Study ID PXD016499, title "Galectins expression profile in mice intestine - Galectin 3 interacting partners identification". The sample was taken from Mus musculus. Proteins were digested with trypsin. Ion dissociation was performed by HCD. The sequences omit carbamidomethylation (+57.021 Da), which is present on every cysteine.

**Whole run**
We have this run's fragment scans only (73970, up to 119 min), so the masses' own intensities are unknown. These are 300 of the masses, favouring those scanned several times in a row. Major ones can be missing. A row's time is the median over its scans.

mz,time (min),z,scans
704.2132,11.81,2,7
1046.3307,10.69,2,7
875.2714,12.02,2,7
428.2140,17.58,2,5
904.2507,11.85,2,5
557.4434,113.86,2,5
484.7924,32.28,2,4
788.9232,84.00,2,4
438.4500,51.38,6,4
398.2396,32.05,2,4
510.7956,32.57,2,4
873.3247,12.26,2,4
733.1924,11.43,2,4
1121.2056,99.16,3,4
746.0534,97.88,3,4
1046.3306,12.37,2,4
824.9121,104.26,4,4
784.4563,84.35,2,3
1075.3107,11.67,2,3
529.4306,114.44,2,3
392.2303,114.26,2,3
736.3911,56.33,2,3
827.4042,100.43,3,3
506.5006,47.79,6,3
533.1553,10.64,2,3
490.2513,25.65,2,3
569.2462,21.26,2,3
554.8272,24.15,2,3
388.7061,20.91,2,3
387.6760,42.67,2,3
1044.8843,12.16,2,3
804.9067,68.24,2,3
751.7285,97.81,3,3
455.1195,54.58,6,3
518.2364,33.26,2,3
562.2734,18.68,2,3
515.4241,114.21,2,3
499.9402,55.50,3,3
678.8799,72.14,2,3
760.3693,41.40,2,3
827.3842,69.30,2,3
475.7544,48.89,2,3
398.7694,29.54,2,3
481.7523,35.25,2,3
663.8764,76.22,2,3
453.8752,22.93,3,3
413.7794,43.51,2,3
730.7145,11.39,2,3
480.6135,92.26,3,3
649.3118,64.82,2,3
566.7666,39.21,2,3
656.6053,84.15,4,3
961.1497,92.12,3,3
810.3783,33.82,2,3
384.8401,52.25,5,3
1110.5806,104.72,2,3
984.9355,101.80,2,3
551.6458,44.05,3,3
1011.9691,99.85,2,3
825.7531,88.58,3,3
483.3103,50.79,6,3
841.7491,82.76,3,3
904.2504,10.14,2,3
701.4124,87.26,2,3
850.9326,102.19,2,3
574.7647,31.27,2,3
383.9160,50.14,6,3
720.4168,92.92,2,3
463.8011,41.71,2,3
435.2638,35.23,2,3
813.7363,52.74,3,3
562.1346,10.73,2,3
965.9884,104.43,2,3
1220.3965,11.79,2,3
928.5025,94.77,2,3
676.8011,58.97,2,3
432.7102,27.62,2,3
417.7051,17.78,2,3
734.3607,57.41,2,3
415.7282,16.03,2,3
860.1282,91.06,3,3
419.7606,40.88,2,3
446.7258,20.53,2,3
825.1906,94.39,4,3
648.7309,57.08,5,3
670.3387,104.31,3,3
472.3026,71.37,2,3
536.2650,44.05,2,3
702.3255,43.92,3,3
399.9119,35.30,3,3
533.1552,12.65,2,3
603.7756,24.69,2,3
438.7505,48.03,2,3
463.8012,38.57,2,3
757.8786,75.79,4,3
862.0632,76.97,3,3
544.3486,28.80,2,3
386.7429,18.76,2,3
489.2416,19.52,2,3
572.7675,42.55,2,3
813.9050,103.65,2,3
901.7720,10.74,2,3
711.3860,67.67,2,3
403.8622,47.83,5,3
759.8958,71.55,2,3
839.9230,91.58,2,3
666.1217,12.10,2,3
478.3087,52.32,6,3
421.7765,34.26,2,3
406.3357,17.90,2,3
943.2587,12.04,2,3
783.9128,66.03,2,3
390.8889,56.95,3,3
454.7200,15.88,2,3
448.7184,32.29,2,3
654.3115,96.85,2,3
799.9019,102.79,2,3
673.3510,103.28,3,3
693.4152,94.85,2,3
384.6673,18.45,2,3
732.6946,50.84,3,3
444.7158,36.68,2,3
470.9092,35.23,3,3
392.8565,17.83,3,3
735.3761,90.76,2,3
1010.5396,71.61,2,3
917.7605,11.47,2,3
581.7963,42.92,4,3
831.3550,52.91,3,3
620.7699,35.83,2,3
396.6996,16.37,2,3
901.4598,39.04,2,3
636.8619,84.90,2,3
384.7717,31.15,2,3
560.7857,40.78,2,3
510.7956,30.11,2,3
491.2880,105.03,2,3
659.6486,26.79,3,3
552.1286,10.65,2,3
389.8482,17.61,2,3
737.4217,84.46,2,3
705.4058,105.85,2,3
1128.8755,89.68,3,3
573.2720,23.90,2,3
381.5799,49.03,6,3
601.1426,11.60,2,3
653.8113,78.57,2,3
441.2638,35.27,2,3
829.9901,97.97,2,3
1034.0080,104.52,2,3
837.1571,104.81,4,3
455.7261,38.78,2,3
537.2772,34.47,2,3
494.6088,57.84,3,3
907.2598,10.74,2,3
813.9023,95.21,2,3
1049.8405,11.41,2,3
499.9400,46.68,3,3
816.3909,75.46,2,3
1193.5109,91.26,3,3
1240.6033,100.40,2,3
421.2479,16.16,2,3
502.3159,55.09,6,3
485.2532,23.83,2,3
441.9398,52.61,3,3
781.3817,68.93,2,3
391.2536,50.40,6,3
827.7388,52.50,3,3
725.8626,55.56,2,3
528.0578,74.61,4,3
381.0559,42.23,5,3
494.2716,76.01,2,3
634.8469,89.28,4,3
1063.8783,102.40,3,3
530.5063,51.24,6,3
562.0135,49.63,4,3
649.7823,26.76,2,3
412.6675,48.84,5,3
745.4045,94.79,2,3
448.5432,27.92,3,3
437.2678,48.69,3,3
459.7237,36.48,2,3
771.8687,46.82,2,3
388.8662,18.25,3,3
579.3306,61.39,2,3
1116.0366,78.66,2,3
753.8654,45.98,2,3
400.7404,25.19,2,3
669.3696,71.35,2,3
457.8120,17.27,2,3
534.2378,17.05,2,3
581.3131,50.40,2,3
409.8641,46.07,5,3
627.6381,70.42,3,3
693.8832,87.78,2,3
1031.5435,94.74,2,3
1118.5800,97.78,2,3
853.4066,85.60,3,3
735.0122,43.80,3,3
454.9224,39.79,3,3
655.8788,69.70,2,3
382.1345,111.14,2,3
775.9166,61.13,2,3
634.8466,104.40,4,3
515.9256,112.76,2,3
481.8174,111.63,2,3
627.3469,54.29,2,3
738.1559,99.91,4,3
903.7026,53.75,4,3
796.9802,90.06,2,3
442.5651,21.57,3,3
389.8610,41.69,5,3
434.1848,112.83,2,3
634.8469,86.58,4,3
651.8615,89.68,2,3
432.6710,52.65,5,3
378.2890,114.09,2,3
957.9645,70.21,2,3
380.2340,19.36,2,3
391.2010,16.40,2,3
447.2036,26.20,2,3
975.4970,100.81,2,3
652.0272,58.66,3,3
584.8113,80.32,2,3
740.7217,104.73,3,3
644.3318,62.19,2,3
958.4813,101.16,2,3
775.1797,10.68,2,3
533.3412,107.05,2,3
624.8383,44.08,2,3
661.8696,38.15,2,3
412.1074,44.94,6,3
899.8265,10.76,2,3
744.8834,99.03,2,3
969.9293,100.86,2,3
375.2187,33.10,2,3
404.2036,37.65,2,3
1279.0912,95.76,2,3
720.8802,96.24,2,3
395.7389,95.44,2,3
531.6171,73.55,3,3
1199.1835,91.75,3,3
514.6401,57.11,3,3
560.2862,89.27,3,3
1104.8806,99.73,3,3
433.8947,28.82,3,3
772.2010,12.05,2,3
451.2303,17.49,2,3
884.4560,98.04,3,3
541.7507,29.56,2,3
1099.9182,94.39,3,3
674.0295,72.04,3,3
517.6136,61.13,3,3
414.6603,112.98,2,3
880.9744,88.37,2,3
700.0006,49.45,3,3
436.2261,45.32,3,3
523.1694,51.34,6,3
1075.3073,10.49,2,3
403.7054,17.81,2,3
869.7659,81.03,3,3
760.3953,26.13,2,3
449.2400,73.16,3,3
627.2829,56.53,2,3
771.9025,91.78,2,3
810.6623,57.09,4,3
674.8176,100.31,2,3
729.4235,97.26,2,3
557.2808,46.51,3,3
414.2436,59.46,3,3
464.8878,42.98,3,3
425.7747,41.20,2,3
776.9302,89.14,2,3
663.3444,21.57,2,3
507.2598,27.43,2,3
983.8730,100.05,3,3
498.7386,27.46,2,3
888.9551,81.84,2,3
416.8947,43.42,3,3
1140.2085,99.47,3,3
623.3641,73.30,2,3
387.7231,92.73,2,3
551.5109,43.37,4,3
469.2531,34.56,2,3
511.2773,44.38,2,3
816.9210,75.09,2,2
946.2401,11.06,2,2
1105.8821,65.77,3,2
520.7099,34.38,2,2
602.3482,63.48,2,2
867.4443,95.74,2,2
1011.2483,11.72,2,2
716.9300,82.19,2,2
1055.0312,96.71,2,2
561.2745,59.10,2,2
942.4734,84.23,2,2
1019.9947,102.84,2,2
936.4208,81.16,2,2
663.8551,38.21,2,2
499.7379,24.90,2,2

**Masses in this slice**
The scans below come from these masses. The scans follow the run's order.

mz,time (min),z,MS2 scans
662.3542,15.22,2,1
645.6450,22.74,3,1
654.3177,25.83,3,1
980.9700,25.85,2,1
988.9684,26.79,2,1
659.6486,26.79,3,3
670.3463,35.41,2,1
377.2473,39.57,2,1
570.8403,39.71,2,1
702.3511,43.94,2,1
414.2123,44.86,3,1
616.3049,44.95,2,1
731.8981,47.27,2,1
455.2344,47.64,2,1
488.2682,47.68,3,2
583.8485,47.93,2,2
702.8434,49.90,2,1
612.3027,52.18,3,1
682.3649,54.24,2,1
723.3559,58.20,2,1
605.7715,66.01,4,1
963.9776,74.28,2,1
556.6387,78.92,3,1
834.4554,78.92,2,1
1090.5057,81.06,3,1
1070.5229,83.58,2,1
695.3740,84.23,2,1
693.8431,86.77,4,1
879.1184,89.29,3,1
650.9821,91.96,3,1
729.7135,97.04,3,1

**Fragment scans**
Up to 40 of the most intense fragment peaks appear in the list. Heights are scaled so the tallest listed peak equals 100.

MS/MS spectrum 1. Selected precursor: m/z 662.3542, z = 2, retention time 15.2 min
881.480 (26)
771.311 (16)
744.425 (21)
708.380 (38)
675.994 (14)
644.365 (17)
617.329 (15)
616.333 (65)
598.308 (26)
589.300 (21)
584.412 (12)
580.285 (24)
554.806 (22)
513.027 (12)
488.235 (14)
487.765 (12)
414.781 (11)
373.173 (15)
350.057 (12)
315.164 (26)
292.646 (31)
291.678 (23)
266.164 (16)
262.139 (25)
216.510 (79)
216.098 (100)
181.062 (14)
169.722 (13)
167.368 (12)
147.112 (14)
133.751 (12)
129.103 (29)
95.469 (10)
Call: SQVQHKPKEDK
Est. probability: 0.99
Ions assigned: y1-H2O+ 129.10, y1+ 147.11, b2+ 216.10, y2+ 262.14, b3+ 315.16, y3-H2O+ 373.17, y9++ 554.81, b5+ 580.29, b10++ 589.30, y5-H2O+ 598.31, y5+ 616.33, b6+ 708.38, y6+ 744.43, y7+ 881.48

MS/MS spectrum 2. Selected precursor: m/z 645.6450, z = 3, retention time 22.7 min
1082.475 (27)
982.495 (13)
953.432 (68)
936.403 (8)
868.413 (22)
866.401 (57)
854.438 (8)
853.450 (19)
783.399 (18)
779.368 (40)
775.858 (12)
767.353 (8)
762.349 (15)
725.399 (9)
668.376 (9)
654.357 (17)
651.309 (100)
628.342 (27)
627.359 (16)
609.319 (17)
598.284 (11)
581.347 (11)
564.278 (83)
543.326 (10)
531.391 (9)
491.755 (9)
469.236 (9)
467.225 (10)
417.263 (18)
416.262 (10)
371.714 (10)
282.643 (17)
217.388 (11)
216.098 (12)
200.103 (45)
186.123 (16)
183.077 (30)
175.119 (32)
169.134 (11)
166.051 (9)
Call: AQGKPVSGQESSQSPYER
Est. probability: 0.99
Ions assigned: y1+ 175.12, b2-NH3+ 183.08, int(GK) 186.12, b2+ 200.10, int(SQ) 216.10, y4++ 282.64, y3+ 467.23, b10++ 491.76, y4+ 564.28, int(PVSGQE) 598.28, y5+ 651.31, b7+ 668.38, b8+ 725.40, y6-NH3+ 762.35, y14++ 775.86, y6+ 779.37, b9+ 853.45, y7+ 866.40, y16++ 868.41, y8-NH3+ 936.40, y8+ 953.43, b10+ 982.50, y9+ 1082.48

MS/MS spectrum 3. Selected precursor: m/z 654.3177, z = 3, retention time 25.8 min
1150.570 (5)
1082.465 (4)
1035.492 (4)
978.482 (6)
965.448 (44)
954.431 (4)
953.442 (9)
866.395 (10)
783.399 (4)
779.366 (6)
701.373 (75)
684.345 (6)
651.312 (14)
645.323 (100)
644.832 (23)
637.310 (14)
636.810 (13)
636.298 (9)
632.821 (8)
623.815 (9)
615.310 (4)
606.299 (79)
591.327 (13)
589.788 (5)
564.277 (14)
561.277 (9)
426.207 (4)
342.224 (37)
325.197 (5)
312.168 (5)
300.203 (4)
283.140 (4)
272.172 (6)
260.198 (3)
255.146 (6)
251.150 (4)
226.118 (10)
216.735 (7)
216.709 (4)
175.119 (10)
Call: [Delta:H(2)C(2)]-AQGKPVSGQESSQSPYER
Est. probability: 0.40
Next best: something else - 0.60
Ions assigned: y1+ 175.12, b2+ 226.12, a3+ 255.15, b3+ 283.14, y4+ 564.28, y5+ 651.31, y6+ 779.37, y7+ 866.40, y8+ 953.44, y9+ 1082.47

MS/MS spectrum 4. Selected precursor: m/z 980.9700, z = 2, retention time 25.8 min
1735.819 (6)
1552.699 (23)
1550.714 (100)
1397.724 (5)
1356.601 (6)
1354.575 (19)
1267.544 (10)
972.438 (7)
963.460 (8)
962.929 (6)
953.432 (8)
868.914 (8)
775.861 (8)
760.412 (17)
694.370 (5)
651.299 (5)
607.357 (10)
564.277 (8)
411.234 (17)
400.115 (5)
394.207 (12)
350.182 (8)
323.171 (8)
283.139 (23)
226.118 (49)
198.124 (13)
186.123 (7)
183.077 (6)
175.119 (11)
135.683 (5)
Relative to scan 2, the neutral mass is about 26.01 Da heavier. Shared peaks include that scan's y1+, y4+, y5+, y8+ and y14++. Moved by the same mass: that scan's b2+ to 226.12.
Call: [Delta:H(2)C(2)]-AQGKPVSGQESSQSPYER
Est. probability: 0.85
Next best: something else - 0.15
Ions assigned: y1+ 175.12, int(GK) 186.12, a2+ 198.12, b2+ 226.12, b3+ 283.14, b4-NH3+ 394.21, b4+ 411.23, y4+ 564.28, b6+ 607.36, y5+ 651.30, y14++ 775.86, y8+ 953.43, y11+ 1267.54, y12+ 1354.58, y14+ 1550.71, y16+ 1735.82

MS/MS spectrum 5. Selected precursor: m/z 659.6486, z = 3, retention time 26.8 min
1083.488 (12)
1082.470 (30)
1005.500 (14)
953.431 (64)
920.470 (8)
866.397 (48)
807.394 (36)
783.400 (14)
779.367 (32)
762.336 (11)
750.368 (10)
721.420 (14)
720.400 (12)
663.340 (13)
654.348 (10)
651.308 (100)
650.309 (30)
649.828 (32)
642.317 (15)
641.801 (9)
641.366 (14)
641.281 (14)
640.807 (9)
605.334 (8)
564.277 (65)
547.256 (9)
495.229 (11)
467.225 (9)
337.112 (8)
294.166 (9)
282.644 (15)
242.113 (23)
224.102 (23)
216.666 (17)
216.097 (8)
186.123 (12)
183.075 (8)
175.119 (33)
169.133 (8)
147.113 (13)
Compared with scan 2, this peptide measures about 42.01 Da heavier. The peaks in common include that scan's y3+, y4+, y4++, y5+, y6+, y7+, y8+ and y9+. Shifted by that mass: scan 2's b2+ to 242.11.
Call: [Acetyl]-AQGKPVSGQESSQSPYER
Est. probability: 0.85
Next best: something else - 0.15
Ions assigned: y1+ 175.12, int(GK) 186.12, int(SQ) 216.10, b2-H2O+ 224.10, b2+ 242.11, y4++ 282.64, y3+ 467.23, y4-NH3+ 547.26, y4+ 564.28, b6-H2O+ 605.33, y5+ 651.31, y6-NH3+ 762.34, y6+ 779.37, y7+ 866.40, y8+ 953.43, y9+ 1082.47

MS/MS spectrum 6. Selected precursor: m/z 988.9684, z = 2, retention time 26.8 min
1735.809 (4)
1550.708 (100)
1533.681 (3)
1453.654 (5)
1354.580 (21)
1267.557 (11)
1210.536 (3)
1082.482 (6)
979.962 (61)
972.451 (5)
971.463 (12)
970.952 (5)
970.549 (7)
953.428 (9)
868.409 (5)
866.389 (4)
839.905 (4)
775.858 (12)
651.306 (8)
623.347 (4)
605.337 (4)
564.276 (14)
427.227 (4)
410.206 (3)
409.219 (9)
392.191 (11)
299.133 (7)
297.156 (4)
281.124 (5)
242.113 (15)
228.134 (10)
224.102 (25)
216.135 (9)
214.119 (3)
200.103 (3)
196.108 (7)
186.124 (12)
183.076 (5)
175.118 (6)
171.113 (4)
The same neutral mass as scan 5, at another charge and at about the same time. Recurring here: that scan's b2+, y1+, y4+, y5+, y7+, y8+ and y9+.
Call: [Acetyl]-AQGKPVSGQESSQSPYER
Est. probability: 0.70
Next best: something else - 0.30
Ions assigned: y1+ 175.12, int(GK) 186.12, a2+ 214.12, b2-H2O+ 224.10, b2+ 242.11, b3-H2O+ 281.12, b3+ 299.13, b4-H2O+ 409.22, b4-NH3+ 410.21, b4+ 427.23, y4+ 564.28, b6-H2O+ 605.34, b6+ 623.35, y5+ 651.31, y14++ 775.86, y15++ 839.91, y7+ 866.39, y16++ 868.41, y8+ 953.43, parent-H2O++ 979.96, y9+ 1082.48, y10+ 1210.54, y11+ 1267.56, y12+ 1354.58, y13+ 1453.65, y14-NH3+ 1533.68, y14+ 1550.71, y16+ 1735.81

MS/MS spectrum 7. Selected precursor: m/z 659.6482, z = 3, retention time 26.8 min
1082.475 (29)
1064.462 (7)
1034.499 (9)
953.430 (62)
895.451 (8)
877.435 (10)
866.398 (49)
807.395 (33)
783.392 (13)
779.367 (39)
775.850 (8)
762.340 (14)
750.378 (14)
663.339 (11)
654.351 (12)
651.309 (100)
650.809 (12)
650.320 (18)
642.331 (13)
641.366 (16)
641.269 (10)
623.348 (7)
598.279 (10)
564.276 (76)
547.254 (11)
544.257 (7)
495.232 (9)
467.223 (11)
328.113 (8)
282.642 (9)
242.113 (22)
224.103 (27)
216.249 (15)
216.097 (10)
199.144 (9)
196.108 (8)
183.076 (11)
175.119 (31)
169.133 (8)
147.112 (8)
Same precursor as scan 5 and at about the same time. Recurring here: that scan's y3+, y4+, y4++, y5+, y6+, y7+, y8+ and y9+.
Call: [Acetyl]-AQGKPVSGQESSQSPYER
Est. probability: 0.85
Next best: something else - 0.15
Ions assigned: y1+ 175.12, int(SQ) 216.10, b2-H2O+ 224.10, b2+ 242.11, y4++ 282.64, y3+ 467.22, y4-NH3+ 547.25, y4+ 564.28, int(PVSGQE) 598.28, b6+ 623.35, y5+ 651.31, b8-NH3+ 750.38, y6-NH3+ 762.34, y14++ 775.85, y6+ 779.37, y7+ 866.40, y8+ 953.43, y9-H2O+ 1064.46, y9+ 1082.48

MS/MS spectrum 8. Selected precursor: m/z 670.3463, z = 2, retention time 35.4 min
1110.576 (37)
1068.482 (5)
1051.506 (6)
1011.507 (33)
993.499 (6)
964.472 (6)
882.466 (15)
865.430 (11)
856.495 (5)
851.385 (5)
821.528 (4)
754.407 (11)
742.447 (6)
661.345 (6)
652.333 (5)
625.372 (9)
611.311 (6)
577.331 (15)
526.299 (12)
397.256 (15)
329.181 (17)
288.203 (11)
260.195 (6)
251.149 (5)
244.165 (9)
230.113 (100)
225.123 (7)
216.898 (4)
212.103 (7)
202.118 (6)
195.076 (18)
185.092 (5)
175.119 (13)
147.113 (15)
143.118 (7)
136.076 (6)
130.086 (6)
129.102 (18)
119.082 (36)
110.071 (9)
Call: TQVEQEVEHLK
Est. probability: 0.99
Ions assigned: immonium H 110.07, y1-H2O+ 129.10, y1-NH3+ 130.09, y1+ 147.11, a2+ 202.12, b2-H2O+ 212.10, b2+ 230.11, int(HL) 251.15, y2+ 260.20, b3+ 329.18, y3+ 397.26, y4+ 526.30, y10-NH3++ 611.31, parent-H2O++ 661.35, y6+ 754.41, y7+ 882.47, y8-H2O+ 993.50, y8+ 1011.51, y9+ 1110.58

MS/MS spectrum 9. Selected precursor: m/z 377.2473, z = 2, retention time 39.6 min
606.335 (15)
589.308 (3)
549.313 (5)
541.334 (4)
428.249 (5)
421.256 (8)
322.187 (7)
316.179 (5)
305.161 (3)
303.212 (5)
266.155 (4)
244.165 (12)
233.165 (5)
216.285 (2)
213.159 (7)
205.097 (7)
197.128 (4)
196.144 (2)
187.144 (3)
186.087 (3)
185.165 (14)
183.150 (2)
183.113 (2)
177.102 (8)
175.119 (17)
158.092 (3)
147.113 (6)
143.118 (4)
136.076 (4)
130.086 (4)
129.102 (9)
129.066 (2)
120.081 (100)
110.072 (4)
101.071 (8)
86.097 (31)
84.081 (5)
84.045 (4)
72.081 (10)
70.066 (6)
Call: VIIPSPK
Est. probability: 0.98
Ions assigned: immonium P 70.07, immonium V 72.08, immonium K-NH3 84.08, immonium L/I 86.10, y1-H2O+ 129.10, y1-NH3+ 130.09, y1+ 147.11, a2+ 185.17, b2+ 213.16, y2+ 244.17, y4+ 428.25, y5+ 541.33

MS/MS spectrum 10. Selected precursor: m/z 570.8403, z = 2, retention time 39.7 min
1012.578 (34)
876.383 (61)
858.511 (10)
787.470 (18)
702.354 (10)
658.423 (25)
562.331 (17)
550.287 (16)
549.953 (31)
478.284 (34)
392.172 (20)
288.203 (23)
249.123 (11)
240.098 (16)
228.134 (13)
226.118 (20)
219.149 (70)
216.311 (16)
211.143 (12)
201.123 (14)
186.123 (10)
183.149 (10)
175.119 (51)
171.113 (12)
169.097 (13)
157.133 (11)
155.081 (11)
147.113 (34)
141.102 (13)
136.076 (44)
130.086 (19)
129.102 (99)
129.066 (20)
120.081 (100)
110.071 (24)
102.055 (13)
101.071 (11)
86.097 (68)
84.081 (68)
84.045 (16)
Call: KGPAEGVLTLR
Est. probability: 0.99
Ions assigned: immonium E-H2O 84.05, immonium K-NH3 84.08, immonium L/I 86.10, immonium E 102.06, b2-NH3+ 169.10, y1+ 175.12, b2+ 186.12, int(GPA) 226.12, y2+ 288.20, y9++ 478.28, parent-NH3++ 562.33, y6+ 658.42, y7+ 787.47, y8+ 858.51, y10+ 1012.58

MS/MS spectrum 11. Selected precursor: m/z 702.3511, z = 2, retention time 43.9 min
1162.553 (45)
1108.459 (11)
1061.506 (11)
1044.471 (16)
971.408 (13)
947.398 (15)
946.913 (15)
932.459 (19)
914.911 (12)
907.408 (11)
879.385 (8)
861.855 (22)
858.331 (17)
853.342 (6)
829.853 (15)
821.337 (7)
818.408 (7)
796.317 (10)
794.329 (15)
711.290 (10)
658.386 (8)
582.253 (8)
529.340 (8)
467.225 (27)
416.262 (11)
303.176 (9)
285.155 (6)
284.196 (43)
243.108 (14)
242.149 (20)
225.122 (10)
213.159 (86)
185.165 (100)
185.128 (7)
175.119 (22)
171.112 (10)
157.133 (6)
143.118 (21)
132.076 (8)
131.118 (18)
Call: LQTENCELLQR
Est. probability: 0.99
Ions assigned: y1+ 175.12, b2-NH3+ 225.12, b2+ 242.15, y2+ 303.18, y3+ 416.26, y4+ 529.34, y5+ 658.39, y6+ 818.41, b7-NH3+ 858.33, y7+ 932.46, b8-NH3+ 971.41, y8-NH3+ 1044.47, y8+ 1061.51, y9+ 1162.55
Further peaks fit a co-eluting peptide: VLAVNQENEHLM[Oxidation]EDYER, 3+, precursor 702.32. Ions: b2+ 213.16, b3+ 284.20, y3+ 467.23, y4+ 582.25, y5+ 711.29

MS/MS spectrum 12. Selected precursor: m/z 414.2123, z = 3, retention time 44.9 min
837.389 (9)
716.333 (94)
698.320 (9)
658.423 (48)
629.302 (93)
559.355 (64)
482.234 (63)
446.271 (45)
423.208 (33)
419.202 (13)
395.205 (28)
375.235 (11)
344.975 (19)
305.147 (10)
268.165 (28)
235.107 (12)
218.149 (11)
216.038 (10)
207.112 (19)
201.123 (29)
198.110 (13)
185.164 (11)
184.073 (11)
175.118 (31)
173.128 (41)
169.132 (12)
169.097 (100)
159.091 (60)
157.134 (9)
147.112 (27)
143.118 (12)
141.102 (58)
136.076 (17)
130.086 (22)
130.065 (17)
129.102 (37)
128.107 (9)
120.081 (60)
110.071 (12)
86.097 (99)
Call: REHWLDWAK
Est. probability: 0.99
Ions assigned: immonium L/I 86.10, immonium H 110.07, y1-H2O+ 129.10, y1-NH3+ 130.09, y1+ 147.11, immonium W 159.09, y2-NH3+ 201.12, y2+ 218.15, b4++ 305.15, b6++ 419.20, b3+ 423.21, b6+ 837.39

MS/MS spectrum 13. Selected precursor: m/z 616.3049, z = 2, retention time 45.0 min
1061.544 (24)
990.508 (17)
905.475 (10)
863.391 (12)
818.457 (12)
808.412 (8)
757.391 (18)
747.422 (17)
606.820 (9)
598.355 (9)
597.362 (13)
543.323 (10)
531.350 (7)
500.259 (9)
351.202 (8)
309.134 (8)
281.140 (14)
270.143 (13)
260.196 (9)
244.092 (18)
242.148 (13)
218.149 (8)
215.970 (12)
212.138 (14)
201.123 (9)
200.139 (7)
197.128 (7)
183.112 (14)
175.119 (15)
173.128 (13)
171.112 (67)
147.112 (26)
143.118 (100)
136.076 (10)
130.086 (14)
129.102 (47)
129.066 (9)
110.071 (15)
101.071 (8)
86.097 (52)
Call: [Delta:H(2)C(2)]-VGSVLQEGCEK
Est. probability: 0.40
Next best: something else - 0.60
Ions assigned: immonium L/I 86.10, immonium Q 101.07, y1-H2O+ 129.10, y1-NH3+ 130.09, y1+ 147.11, b2+ 183.11, a3+ 242.15, b3+ 270.14, b4-H2O+ 351.20, y7+ 863.39

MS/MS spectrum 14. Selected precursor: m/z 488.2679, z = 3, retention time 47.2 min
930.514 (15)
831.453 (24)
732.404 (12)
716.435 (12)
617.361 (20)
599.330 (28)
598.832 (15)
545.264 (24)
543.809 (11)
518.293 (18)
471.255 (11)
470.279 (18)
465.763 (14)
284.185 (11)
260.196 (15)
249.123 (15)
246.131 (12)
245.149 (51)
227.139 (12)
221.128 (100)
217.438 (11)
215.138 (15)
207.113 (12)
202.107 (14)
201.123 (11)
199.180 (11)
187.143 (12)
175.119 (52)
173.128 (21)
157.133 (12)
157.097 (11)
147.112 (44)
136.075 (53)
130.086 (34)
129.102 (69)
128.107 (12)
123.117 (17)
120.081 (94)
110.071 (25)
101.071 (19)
Call: TFQGVVDVVNKEK
Est. probability: 0.99
Ions assigned: immonium Q 101.07, immonium F 120.08, y1-H2O+ 129.10, y1-NH3+ 130.09, y1+ 147.11, int(GV) 157.10, a2+ 221.13, b2+ 249.12, y8++ 465.76, int(VNKE) 471.26, y4+ 518.29, y10++ 543.81, y11-H2O++ 598.83, y11-NH3++ 599.33, y5+ 617.36, y6+ 716.44, y7+ 831.45, y8+ 930.51

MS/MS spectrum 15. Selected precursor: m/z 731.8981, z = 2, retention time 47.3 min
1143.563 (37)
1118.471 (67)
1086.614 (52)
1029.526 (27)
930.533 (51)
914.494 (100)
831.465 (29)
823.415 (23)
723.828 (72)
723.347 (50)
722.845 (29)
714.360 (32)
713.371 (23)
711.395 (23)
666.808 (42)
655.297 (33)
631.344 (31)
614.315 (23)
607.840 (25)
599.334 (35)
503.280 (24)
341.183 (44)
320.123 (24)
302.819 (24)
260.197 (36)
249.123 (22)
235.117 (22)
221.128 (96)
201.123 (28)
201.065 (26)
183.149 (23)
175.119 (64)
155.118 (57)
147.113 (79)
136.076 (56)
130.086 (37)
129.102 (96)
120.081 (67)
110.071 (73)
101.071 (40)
The same neutral mass as scan 14, in a different charge state and at about the same time. The peaks in common include scan 14's b2+, y1+ and y8+.
Call: TFQGVVDVVNKEK
Est. probability: 0.90
Ions assigned: immonium Q 101.07, immonium F 120.08, y1-H2O+ 129.10, y1-NH3+ 130.09, y1+ 147.11, a2+ 221.13, b2+ 249.12, y11++ 607.84, y8+ 930.53, y10+ 1086.61

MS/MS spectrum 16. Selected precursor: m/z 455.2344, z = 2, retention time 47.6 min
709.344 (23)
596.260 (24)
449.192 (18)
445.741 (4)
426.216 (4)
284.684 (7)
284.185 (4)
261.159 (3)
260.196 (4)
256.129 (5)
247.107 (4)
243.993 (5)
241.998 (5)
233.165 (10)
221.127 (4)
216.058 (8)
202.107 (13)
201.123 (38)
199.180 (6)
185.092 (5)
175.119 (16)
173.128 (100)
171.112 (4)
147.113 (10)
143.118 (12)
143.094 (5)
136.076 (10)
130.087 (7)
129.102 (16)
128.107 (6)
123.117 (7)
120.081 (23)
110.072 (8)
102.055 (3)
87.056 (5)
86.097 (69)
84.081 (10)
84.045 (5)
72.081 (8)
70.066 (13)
Call: SLLFCNR
Est. probability: 0.98
Ions assigned: immonium L/I 86.10, immonium N 87.06, immonium F 120.08, a2+ 173.13, y1+ 175.12, b2+ 201.12, int(LF-CO) 233.17, int(LF) 261.16, y3+ 449.19, y4+ 596.26, y5+ 709.34

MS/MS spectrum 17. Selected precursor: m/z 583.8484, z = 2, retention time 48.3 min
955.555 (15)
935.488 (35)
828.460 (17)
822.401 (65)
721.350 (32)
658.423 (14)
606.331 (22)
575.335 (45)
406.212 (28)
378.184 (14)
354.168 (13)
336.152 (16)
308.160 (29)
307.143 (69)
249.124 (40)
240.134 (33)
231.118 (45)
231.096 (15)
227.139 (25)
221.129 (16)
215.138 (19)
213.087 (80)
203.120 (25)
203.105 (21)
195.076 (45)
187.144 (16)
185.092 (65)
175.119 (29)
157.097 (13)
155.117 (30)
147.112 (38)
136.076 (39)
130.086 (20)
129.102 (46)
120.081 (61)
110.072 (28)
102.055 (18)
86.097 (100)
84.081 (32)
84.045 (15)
Call: unidentified

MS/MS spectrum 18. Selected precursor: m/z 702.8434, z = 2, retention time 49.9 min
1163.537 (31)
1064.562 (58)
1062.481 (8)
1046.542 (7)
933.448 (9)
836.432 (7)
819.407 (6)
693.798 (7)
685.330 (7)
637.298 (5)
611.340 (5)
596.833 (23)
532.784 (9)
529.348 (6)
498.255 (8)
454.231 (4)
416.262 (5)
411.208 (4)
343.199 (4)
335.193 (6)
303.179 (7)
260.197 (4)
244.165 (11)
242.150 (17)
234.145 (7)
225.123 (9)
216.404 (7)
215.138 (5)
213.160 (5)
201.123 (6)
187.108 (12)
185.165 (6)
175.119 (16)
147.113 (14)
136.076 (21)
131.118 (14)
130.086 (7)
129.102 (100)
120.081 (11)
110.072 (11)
Relative to scan 11, the neutral mass is about 0.98 Da heavier. Recurring here: scan 11's b2+, y1+, y2+, y3+ and y4+. Shifted by that mass: scan 11's y7+ to 933.45, y8+ to 1062.48, y9+ to 1163.54.
Call: LQTEN[Deamidated]CELLQR
Est. probability: 0.60
Next best: something else - 0.40
Ions assigned: y1+ 175.12, b2-NH3+ 225.12, b2+ 242.15, y2+ 303.18, b3+ 343.20, y3+ 416.26, b4-H2O+ 454.23, y4+ 529.35, y10-H2O++ 637.30, y7+ 933.45, y8+ 1062.48, y9+ 1163.54

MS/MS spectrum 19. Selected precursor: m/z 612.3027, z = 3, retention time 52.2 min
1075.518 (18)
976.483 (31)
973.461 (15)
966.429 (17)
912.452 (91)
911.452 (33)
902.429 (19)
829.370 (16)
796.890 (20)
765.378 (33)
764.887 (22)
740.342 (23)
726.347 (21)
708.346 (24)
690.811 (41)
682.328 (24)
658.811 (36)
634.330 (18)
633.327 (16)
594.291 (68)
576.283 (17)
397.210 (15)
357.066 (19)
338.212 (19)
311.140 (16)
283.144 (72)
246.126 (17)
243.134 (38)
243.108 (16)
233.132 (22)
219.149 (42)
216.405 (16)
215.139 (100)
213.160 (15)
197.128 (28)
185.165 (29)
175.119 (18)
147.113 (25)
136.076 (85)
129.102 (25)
Call: EILVNQTAHM[Oxidation]LACYR
Est. probability: 0.99
Ions assigned: immonium Y 136.08, y1+ 175.12, a2+ 215.14, b2+ 243.13, b3-H2O+ 338.21, y11-CH4SO++ 658.81, y5+ 682.33, y11++ 690.81, y12-CH4SO++ 708.35, y12++ 740.34, y13-CH4SO++ 764.89, y13++ 796.89, y6+ 829.37, y7-CH4SO+ 902.43, y7+ 966.43

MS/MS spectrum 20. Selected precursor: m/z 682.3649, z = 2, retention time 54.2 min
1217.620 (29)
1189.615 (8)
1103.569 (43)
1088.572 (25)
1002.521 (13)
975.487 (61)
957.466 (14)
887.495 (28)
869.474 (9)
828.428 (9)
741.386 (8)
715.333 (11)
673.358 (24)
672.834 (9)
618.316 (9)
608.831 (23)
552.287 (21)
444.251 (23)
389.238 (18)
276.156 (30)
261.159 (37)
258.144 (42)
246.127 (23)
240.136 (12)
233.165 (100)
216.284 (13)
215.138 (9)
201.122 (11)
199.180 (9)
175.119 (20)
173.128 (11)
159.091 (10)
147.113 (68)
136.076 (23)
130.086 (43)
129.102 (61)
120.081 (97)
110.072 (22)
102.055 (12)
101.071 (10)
Call: FLTDLRNDIEK
Est. probability: 0.99
Ions assigned: immonium E 102.06, immonium F 120.08, y1-H2O+ 129.10, y1-NH3+ 130.09, y1+ 147.11, int(LT) 215.14, a2+ 233.17, y2-H2O+ 258.14, b2+ 261.16, y2+ 276.16, y3+ 389.24, y7++ 444.25, y9++ 552.29, y10++ 608.83, parent-H2O++ 673.36, y7+ 887.50, b8+ 975.49, y8+ 1002.52, b9+ 1088.57, y9+ 1103.57, a10+ 1189.62, b10+ 1217.62

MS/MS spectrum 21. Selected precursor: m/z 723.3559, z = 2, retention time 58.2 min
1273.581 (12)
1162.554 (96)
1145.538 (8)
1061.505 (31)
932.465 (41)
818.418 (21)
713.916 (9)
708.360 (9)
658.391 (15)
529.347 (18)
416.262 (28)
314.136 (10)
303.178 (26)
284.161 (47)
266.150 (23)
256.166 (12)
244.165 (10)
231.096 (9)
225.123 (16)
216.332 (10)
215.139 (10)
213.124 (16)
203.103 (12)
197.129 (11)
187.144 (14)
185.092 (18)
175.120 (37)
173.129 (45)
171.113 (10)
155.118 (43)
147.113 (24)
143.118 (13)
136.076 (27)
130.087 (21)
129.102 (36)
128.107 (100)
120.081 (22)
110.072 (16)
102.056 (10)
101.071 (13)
Compared with scan 11, this peptide measures about 42.01 Da heavier. Shared peaks include scan 11's y2+, y3+, y4+, y5+, y6+, y7+, y8+ and y9+. Shifted by that mass: scan 11's b2+ to 284.16.
Call: [Acetyl]-LQTENCELLQR
Est. probability: 0.85
Next best: something else - 0.15
Ions assigned: immonium Q 101.07, immonium E 102.06, a1+ 128.11, y1+ 175.12, int(TE-CO) 203.10, int(TE) 231.10, a2+ 256.17, b2-H2O+ 266.15, b2+ 284.16, y2+ 303.18, y3+ 416.26, y4+ 529.35, y5+ 658.39, y6+ 818.42, y7+ 932.47, y8+ 1061.51, y9-NH3+ 1145.54, y9+ 1162.55, y10-NH3+ 1273.58

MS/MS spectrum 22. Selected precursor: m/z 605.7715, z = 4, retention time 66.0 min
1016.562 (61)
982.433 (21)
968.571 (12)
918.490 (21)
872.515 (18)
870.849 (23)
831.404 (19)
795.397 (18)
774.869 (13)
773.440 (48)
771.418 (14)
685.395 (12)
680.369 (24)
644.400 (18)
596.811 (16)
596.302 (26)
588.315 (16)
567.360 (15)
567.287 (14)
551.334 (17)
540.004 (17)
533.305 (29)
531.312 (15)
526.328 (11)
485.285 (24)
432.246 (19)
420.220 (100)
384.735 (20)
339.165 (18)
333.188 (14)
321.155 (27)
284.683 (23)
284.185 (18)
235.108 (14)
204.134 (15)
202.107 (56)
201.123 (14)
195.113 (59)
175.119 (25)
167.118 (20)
Call: AM[Oxidation]DFYDPARHEEFDFISGTR
Est. probability: 0.90
Ions assigned: y1+ 175.12, y3+ 333.19, y4+ 420.22, y5+ 533.31, y6+ 680.37, y7+ 795.40, y14++ 831.40, b14++ 870.85

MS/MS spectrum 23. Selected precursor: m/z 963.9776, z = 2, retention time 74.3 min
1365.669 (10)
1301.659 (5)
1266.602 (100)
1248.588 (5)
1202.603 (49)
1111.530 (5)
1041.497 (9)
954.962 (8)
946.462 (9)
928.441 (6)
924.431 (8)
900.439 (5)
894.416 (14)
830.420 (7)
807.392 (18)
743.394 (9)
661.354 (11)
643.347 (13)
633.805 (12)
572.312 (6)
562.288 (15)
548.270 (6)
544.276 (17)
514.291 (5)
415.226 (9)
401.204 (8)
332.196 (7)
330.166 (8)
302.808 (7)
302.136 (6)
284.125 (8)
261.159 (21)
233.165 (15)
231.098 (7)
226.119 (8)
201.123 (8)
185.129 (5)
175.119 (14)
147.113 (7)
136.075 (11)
Call: FLATEVPQFSPSLM[Oxidation]SEK
Est. probability: 0.99
Ions assigned: y1+ 147.11, int(LA) 185.13, int(SL) 201.12, int(PQ) 226.12, int(TE) 231.10, a2+ 233.17, b2+ 261.16, int(ATE-H2O) 284.13, int(ATE) 302.14, int(TEV) 330.17, b3+ 332.20, int(ATEV) 401.20, b5-H2O+ 544.28, b5+ 562.29, y11++ 633.81, b6-H2O+ 643.35, b6+ 661.35, y7-CH4SO+ 743.39, y7+ 807.39, y8-CH4SO+ 830.42, y8+ 894.42, y9+ 1041.50, y11-CH4SO+ 1202.60, y11-H2O+ 1248.59, y11+ 1266.60, y12+ 1365.67

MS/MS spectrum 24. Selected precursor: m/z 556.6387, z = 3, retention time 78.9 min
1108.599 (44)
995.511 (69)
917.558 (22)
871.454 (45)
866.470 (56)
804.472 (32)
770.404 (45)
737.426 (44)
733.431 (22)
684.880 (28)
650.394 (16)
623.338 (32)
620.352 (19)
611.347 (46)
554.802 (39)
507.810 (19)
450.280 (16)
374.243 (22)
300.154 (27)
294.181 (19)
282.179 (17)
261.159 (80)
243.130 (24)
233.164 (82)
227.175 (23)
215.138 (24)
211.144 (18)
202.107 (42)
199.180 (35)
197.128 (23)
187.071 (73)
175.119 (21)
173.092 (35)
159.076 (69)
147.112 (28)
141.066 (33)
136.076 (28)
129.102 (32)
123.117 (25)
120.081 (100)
Call: GELFLLEESSIFRK
Est. probability: 0.99
Ions assigned: immonium F 120.08, y1-H2O+ 129.10, y1+ 147.11, a2+ 159.08, b2+ 187.07, int(LL-CO) 199.18, int(LL) 227.18, int(LF-CO) 233.16, int(LF) 261.16, b3+ 300.15, int(LFL) 374.24, y3+ 450.28, y9++ 554.80, y10++ 611.35, y5+ 650.39, y11++ 684.88, y6+ 737.43, y7+ 866.47, y8+ 995.51, y9+ 1108.60
Further peaks fit a co-eluting peptide: VPLALFALNR, 2+, precursor 557.34. Ions: y1+ 175.12, b2+ 197.13, y5+ 620.35, y6+ 733.43, y7+ 804.47, y8+ 917.56

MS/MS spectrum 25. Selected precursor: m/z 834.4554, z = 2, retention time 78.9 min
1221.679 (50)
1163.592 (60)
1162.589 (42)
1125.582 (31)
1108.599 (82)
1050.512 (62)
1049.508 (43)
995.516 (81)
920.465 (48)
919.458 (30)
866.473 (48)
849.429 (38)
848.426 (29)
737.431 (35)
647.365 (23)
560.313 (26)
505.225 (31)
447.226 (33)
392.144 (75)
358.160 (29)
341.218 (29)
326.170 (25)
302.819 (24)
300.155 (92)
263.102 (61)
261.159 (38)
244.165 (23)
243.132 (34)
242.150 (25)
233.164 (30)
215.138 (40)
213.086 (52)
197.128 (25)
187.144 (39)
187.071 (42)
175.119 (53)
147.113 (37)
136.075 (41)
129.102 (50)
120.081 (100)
The same neutral mass as scan 24, in a different charge state and at about the same time. The peaks in common include that scan's b2+, b3+, y1+, y6+, y7+, y8+ and y9+.
Call: GELFLLEESSIFRK
Est. probability: 0.99
Ions assigned: immonium F 120.08, y1-H2O+ 129.10, y1+ 147.11, b2+ 187.07, b3+ 300.16, b4+ 447.23, b5+ 560.31, y6+ 737.43, y7+ 866.47, y8+ 995.52, y9+ 1108.60, y10+ 1221.68

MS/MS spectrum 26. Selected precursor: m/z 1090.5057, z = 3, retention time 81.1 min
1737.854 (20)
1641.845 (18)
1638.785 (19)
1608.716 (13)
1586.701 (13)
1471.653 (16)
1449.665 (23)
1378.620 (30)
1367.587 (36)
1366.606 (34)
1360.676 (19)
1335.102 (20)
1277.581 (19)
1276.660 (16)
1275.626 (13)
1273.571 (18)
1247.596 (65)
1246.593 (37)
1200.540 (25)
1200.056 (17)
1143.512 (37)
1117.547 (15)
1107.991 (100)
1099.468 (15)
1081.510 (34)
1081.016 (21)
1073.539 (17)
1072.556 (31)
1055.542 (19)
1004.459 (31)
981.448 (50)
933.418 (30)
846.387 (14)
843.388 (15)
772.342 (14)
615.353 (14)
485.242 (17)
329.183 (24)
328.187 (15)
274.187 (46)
Call: LVDPLGEM[Oxidation]LAPSWEEHATCLASAEEQDVR
Est. probability: 0.99
Ions assigned: y2+ 274.19, b3+ 328.19, y7+ 846.39, y8+ 933.42, y26+++ 981.45, y9+ 1004.46, b10+ 1055.54, y19-NH3++ 1099.47, y19++ 1107.99, y10+ 1117.55, y20++ 1143.51, y21++ 1200.06, y22++ 1273.57, y11+ 1277.58, y24++ 1366.61, y12+ 1378.62, y13+ 1449.67, y26++ 1471.65, y14+ 1586.70

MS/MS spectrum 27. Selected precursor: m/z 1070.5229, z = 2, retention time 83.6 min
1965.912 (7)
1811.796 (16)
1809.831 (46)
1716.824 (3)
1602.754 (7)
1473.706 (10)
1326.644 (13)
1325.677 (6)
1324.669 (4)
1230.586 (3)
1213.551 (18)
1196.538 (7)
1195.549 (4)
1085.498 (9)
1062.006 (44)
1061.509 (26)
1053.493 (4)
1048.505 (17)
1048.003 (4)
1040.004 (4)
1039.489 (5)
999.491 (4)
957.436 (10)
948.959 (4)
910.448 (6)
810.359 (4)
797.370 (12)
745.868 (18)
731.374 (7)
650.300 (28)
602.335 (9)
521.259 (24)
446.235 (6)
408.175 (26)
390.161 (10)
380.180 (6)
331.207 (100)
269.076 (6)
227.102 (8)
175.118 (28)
Call: [Acetyl]-TTYLEFIQQNEERDGVR
Est. probability: 0.99
Ions assigned: y1+ 175.12, b2-H2O+ 227.10, y3+ 331.21, a3+ 380.18, b3-H2O+ 390.16, b3+ 408.18, y4+ 446.24, b4+ 521.26, y5+ 602.34, b5+ 650.30, y6+ 731.37, y12++ 745.87, b6+ 797.37, b7+ 910.45, y8-NH3+ 957.44, parent-H2O++ 1061.51, parent-NH3++ 1062.01, y9-NH3+ 1085.50, y10-NH3+ 1213.55, y10+ 1230.59, y11-NH3+ 1326.64, y12-NH3+ 1473.71, y13-NH3+ 1602.75, b14+ 1809.83, b16+ 1965.91

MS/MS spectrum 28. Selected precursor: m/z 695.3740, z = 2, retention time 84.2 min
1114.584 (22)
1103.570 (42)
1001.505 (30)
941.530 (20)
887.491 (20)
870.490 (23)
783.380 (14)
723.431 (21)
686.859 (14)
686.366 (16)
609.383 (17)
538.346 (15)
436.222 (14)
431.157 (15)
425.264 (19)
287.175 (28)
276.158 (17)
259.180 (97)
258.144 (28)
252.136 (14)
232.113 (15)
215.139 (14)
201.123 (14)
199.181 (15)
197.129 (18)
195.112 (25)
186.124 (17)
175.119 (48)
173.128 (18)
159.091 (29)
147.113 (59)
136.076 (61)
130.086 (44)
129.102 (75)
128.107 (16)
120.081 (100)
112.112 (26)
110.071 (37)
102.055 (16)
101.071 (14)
Compared with scan 20, this peptide measures about 26.02 Da heavier. Recurring here: scan 20's y1+, y2+, y7+ and y9+. Moved by the same mass: scan 20's b2+ to 287.18, b8+ to 1001.51, b9+ to 1114.58.
Call: [Delta:H(2)C(2)]-FLTDLRNDIEK
Est. probability: 0.80
Next best: something else - 0.20
Ions assigned: immonium E 102.06, immonium F 120.08, y1-H2O+ 129.10, y1-NH3+ 130.09, y1+ 147.11, int(LT-H2O) 197.13, int(LT) 215.14, y2-H2O+ 258.14, a2+ 259.18, y2+ 276.16, b2+ 287.18, parent-H2O++ 686.37, parent-NH3++ 686.86, y7+ 887.49, b8+ 1001.51, y9+ 1103.57, b9+ 1114.58

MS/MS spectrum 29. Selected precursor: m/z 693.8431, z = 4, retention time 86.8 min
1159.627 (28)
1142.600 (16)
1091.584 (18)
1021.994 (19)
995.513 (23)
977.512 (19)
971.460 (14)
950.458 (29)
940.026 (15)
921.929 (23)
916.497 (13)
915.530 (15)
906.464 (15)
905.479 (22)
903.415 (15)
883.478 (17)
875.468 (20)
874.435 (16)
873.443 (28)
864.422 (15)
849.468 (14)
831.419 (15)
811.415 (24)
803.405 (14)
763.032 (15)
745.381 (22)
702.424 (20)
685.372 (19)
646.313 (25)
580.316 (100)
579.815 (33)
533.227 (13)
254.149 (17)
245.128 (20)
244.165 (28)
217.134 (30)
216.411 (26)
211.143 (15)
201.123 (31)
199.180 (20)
Call: SLDGIPFTVDACGLIHCIEDFHKK
Est. probability: 0.90
Ions assigned: b2+ 201.12, y19+++ 763.03, y6+ 803.41, b8+ 831.42, y14++ 864.42, y7+ 916.50, y15++ 921.93, y16++ 971.46, y17++ 1021.99

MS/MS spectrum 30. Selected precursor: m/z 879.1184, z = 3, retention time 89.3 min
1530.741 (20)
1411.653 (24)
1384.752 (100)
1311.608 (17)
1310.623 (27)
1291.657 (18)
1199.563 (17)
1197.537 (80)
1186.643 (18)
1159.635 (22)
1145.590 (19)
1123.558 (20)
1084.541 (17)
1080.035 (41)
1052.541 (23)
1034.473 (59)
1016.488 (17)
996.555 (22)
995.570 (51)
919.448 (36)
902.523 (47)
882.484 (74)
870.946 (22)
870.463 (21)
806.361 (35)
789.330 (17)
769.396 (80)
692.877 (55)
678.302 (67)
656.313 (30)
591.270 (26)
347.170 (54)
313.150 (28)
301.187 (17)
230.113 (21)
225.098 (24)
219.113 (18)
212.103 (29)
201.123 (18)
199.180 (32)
Call: SHAVFNIIITQTLYDLQSGNSGEK
Est. probability: 0.99
Ions assigned: int(TQ-H2O) 212.10, b2+ 225.10, int(TQ) 230.11, y6+ 591.27, b6+ 656.31, y7+ 678.30, b7+ 769.40, y8-NH3+ 789.33, y8+ 806.36, b8+ 882.48, y9+ 919.45, b9+ 995.57, y10+ 1034.47, y11+ 1197.54, y12+ 1310.62, y13+ 1411.65

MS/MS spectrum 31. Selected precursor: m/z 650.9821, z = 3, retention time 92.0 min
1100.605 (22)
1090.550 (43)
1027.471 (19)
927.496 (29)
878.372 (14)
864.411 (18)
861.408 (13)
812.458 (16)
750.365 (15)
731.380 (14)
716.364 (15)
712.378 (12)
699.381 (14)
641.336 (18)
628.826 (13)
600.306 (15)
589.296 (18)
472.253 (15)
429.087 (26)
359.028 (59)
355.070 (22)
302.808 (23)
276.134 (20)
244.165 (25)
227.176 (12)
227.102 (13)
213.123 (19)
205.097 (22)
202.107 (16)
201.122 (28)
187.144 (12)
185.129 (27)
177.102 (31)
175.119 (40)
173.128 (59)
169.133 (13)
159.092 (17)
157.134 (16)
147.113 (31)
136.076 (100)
Call: GFAVMALAYYNYDDLPK
Est. probability: 0.90
Ions assigned: immonium Y 136.08, y1+ 147.11, a2+ 177.10, b2+ 205.10, y2+ 244.17, b3+ 276.13, y6+ 750.37, y7+ 864.41, y8+ 1027.47

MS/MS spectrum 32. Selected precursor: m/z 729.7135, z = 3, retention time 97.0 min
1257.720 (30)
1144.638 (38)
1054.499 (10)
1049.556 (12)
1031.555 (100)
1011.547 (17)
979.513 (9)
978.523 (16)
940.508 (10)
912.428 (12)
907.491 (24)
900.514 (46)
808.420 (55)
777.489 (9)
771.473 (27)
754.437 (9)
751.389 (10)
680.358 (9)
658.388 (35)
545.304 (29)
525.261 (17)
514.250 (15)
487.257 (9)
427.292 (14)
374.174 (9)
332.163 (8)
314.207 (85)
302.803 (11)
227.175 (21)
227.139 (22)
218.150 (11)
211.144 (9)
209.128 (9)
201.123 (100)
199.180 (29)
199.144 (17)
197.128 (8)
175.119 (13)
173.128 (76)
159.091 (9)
Call: [Acetyl]-LAPITSDPTEAAAVGAVEASFK
Est. probability: 0.40
Next best: something else - 0.60
Ions assigned: a2+ 199.14, b2-H2O+ 209.13, b2+ 227.14, int(PITSD) 514.25, y6+ 680.36, y7+ 751.39, y8+ 808.42, y9+ 907.49, y10+ 978.52, y11-H2O+ 1031.56, y11+ 1049.56

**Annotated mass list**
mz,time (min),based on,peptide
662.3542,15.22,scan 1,SQVQHKPKEDK
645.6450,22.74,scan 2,AQGKPVSGQESSQSPYER
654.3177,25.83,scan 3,[Delta:H(2)C(2)]-AQGKPVSGQESSQSPYER (only a guess)
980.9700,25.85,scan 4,[Delta:H(2)C(2)]-AQGKPVSGQESSQSPYER
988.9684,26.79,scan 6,[Acetyl]-AQGKPVSGQESSQSPYER (uncertain)
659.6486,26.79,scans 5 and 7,[Acetyl]-AQGKPVSGQESSQSPYER
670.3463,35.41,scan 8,TQVEQEVEHLK
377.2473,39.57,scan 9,VIIPSPK
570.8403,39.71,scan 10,KGPAEGVLTLR
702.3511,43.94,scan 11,LQTENCELLQR
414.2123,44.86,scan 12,REHWLDWAK
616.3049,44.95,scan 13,[Delta:H(2)C(2)]-VGSVLQEGCEK (only a guess)
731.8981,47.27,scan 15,TFQGVVDVVNKEK
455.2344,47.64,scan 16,SLLFCNR
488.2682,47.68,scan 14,TFQGVVDVVNKEK
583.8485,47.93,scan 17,not assigned
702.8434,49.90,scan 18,LQTEN[Deamidated]CELLQR (uncertain)
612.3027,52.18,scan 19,EILVNQTAHM[Oxidation]LACYR
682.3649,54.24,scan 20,FLTDLRNDIEK
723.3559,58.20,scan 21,[Acetyl]-LQTENCELLQR
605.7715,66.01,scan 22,AM[Oxidation]DFYDPARHEEFDFISGTR
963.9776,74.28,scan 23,FLATEVPQFSPSLM[Oxidation]SEK
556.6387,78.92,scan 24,GELFLLEESSIFRK
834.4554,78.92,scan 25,GELFLLEESSIFRK
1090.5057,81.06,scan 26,LVDPLGEM[Oxidation]LAPSWEEHATCLASAEEQDVR
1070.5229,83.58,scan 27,[Acetyl]-TTYLEFIQQNEERDGVR
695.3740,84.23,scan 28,[Delta:H(2)C(2)]-FLTDLRNDIEK (uncertain)
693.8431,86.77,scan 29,SLDGIPFTVDACGLIHCIEDFHKK
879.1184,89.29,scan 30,SHAVFNIIITQTLYDLQSGNSGEK
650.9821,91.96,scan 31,GFAVMALAYYNYDDLPK
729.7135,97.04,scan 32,[Acetyl]-LAPITSDPTEAAAVGAVEASFK (only a guess)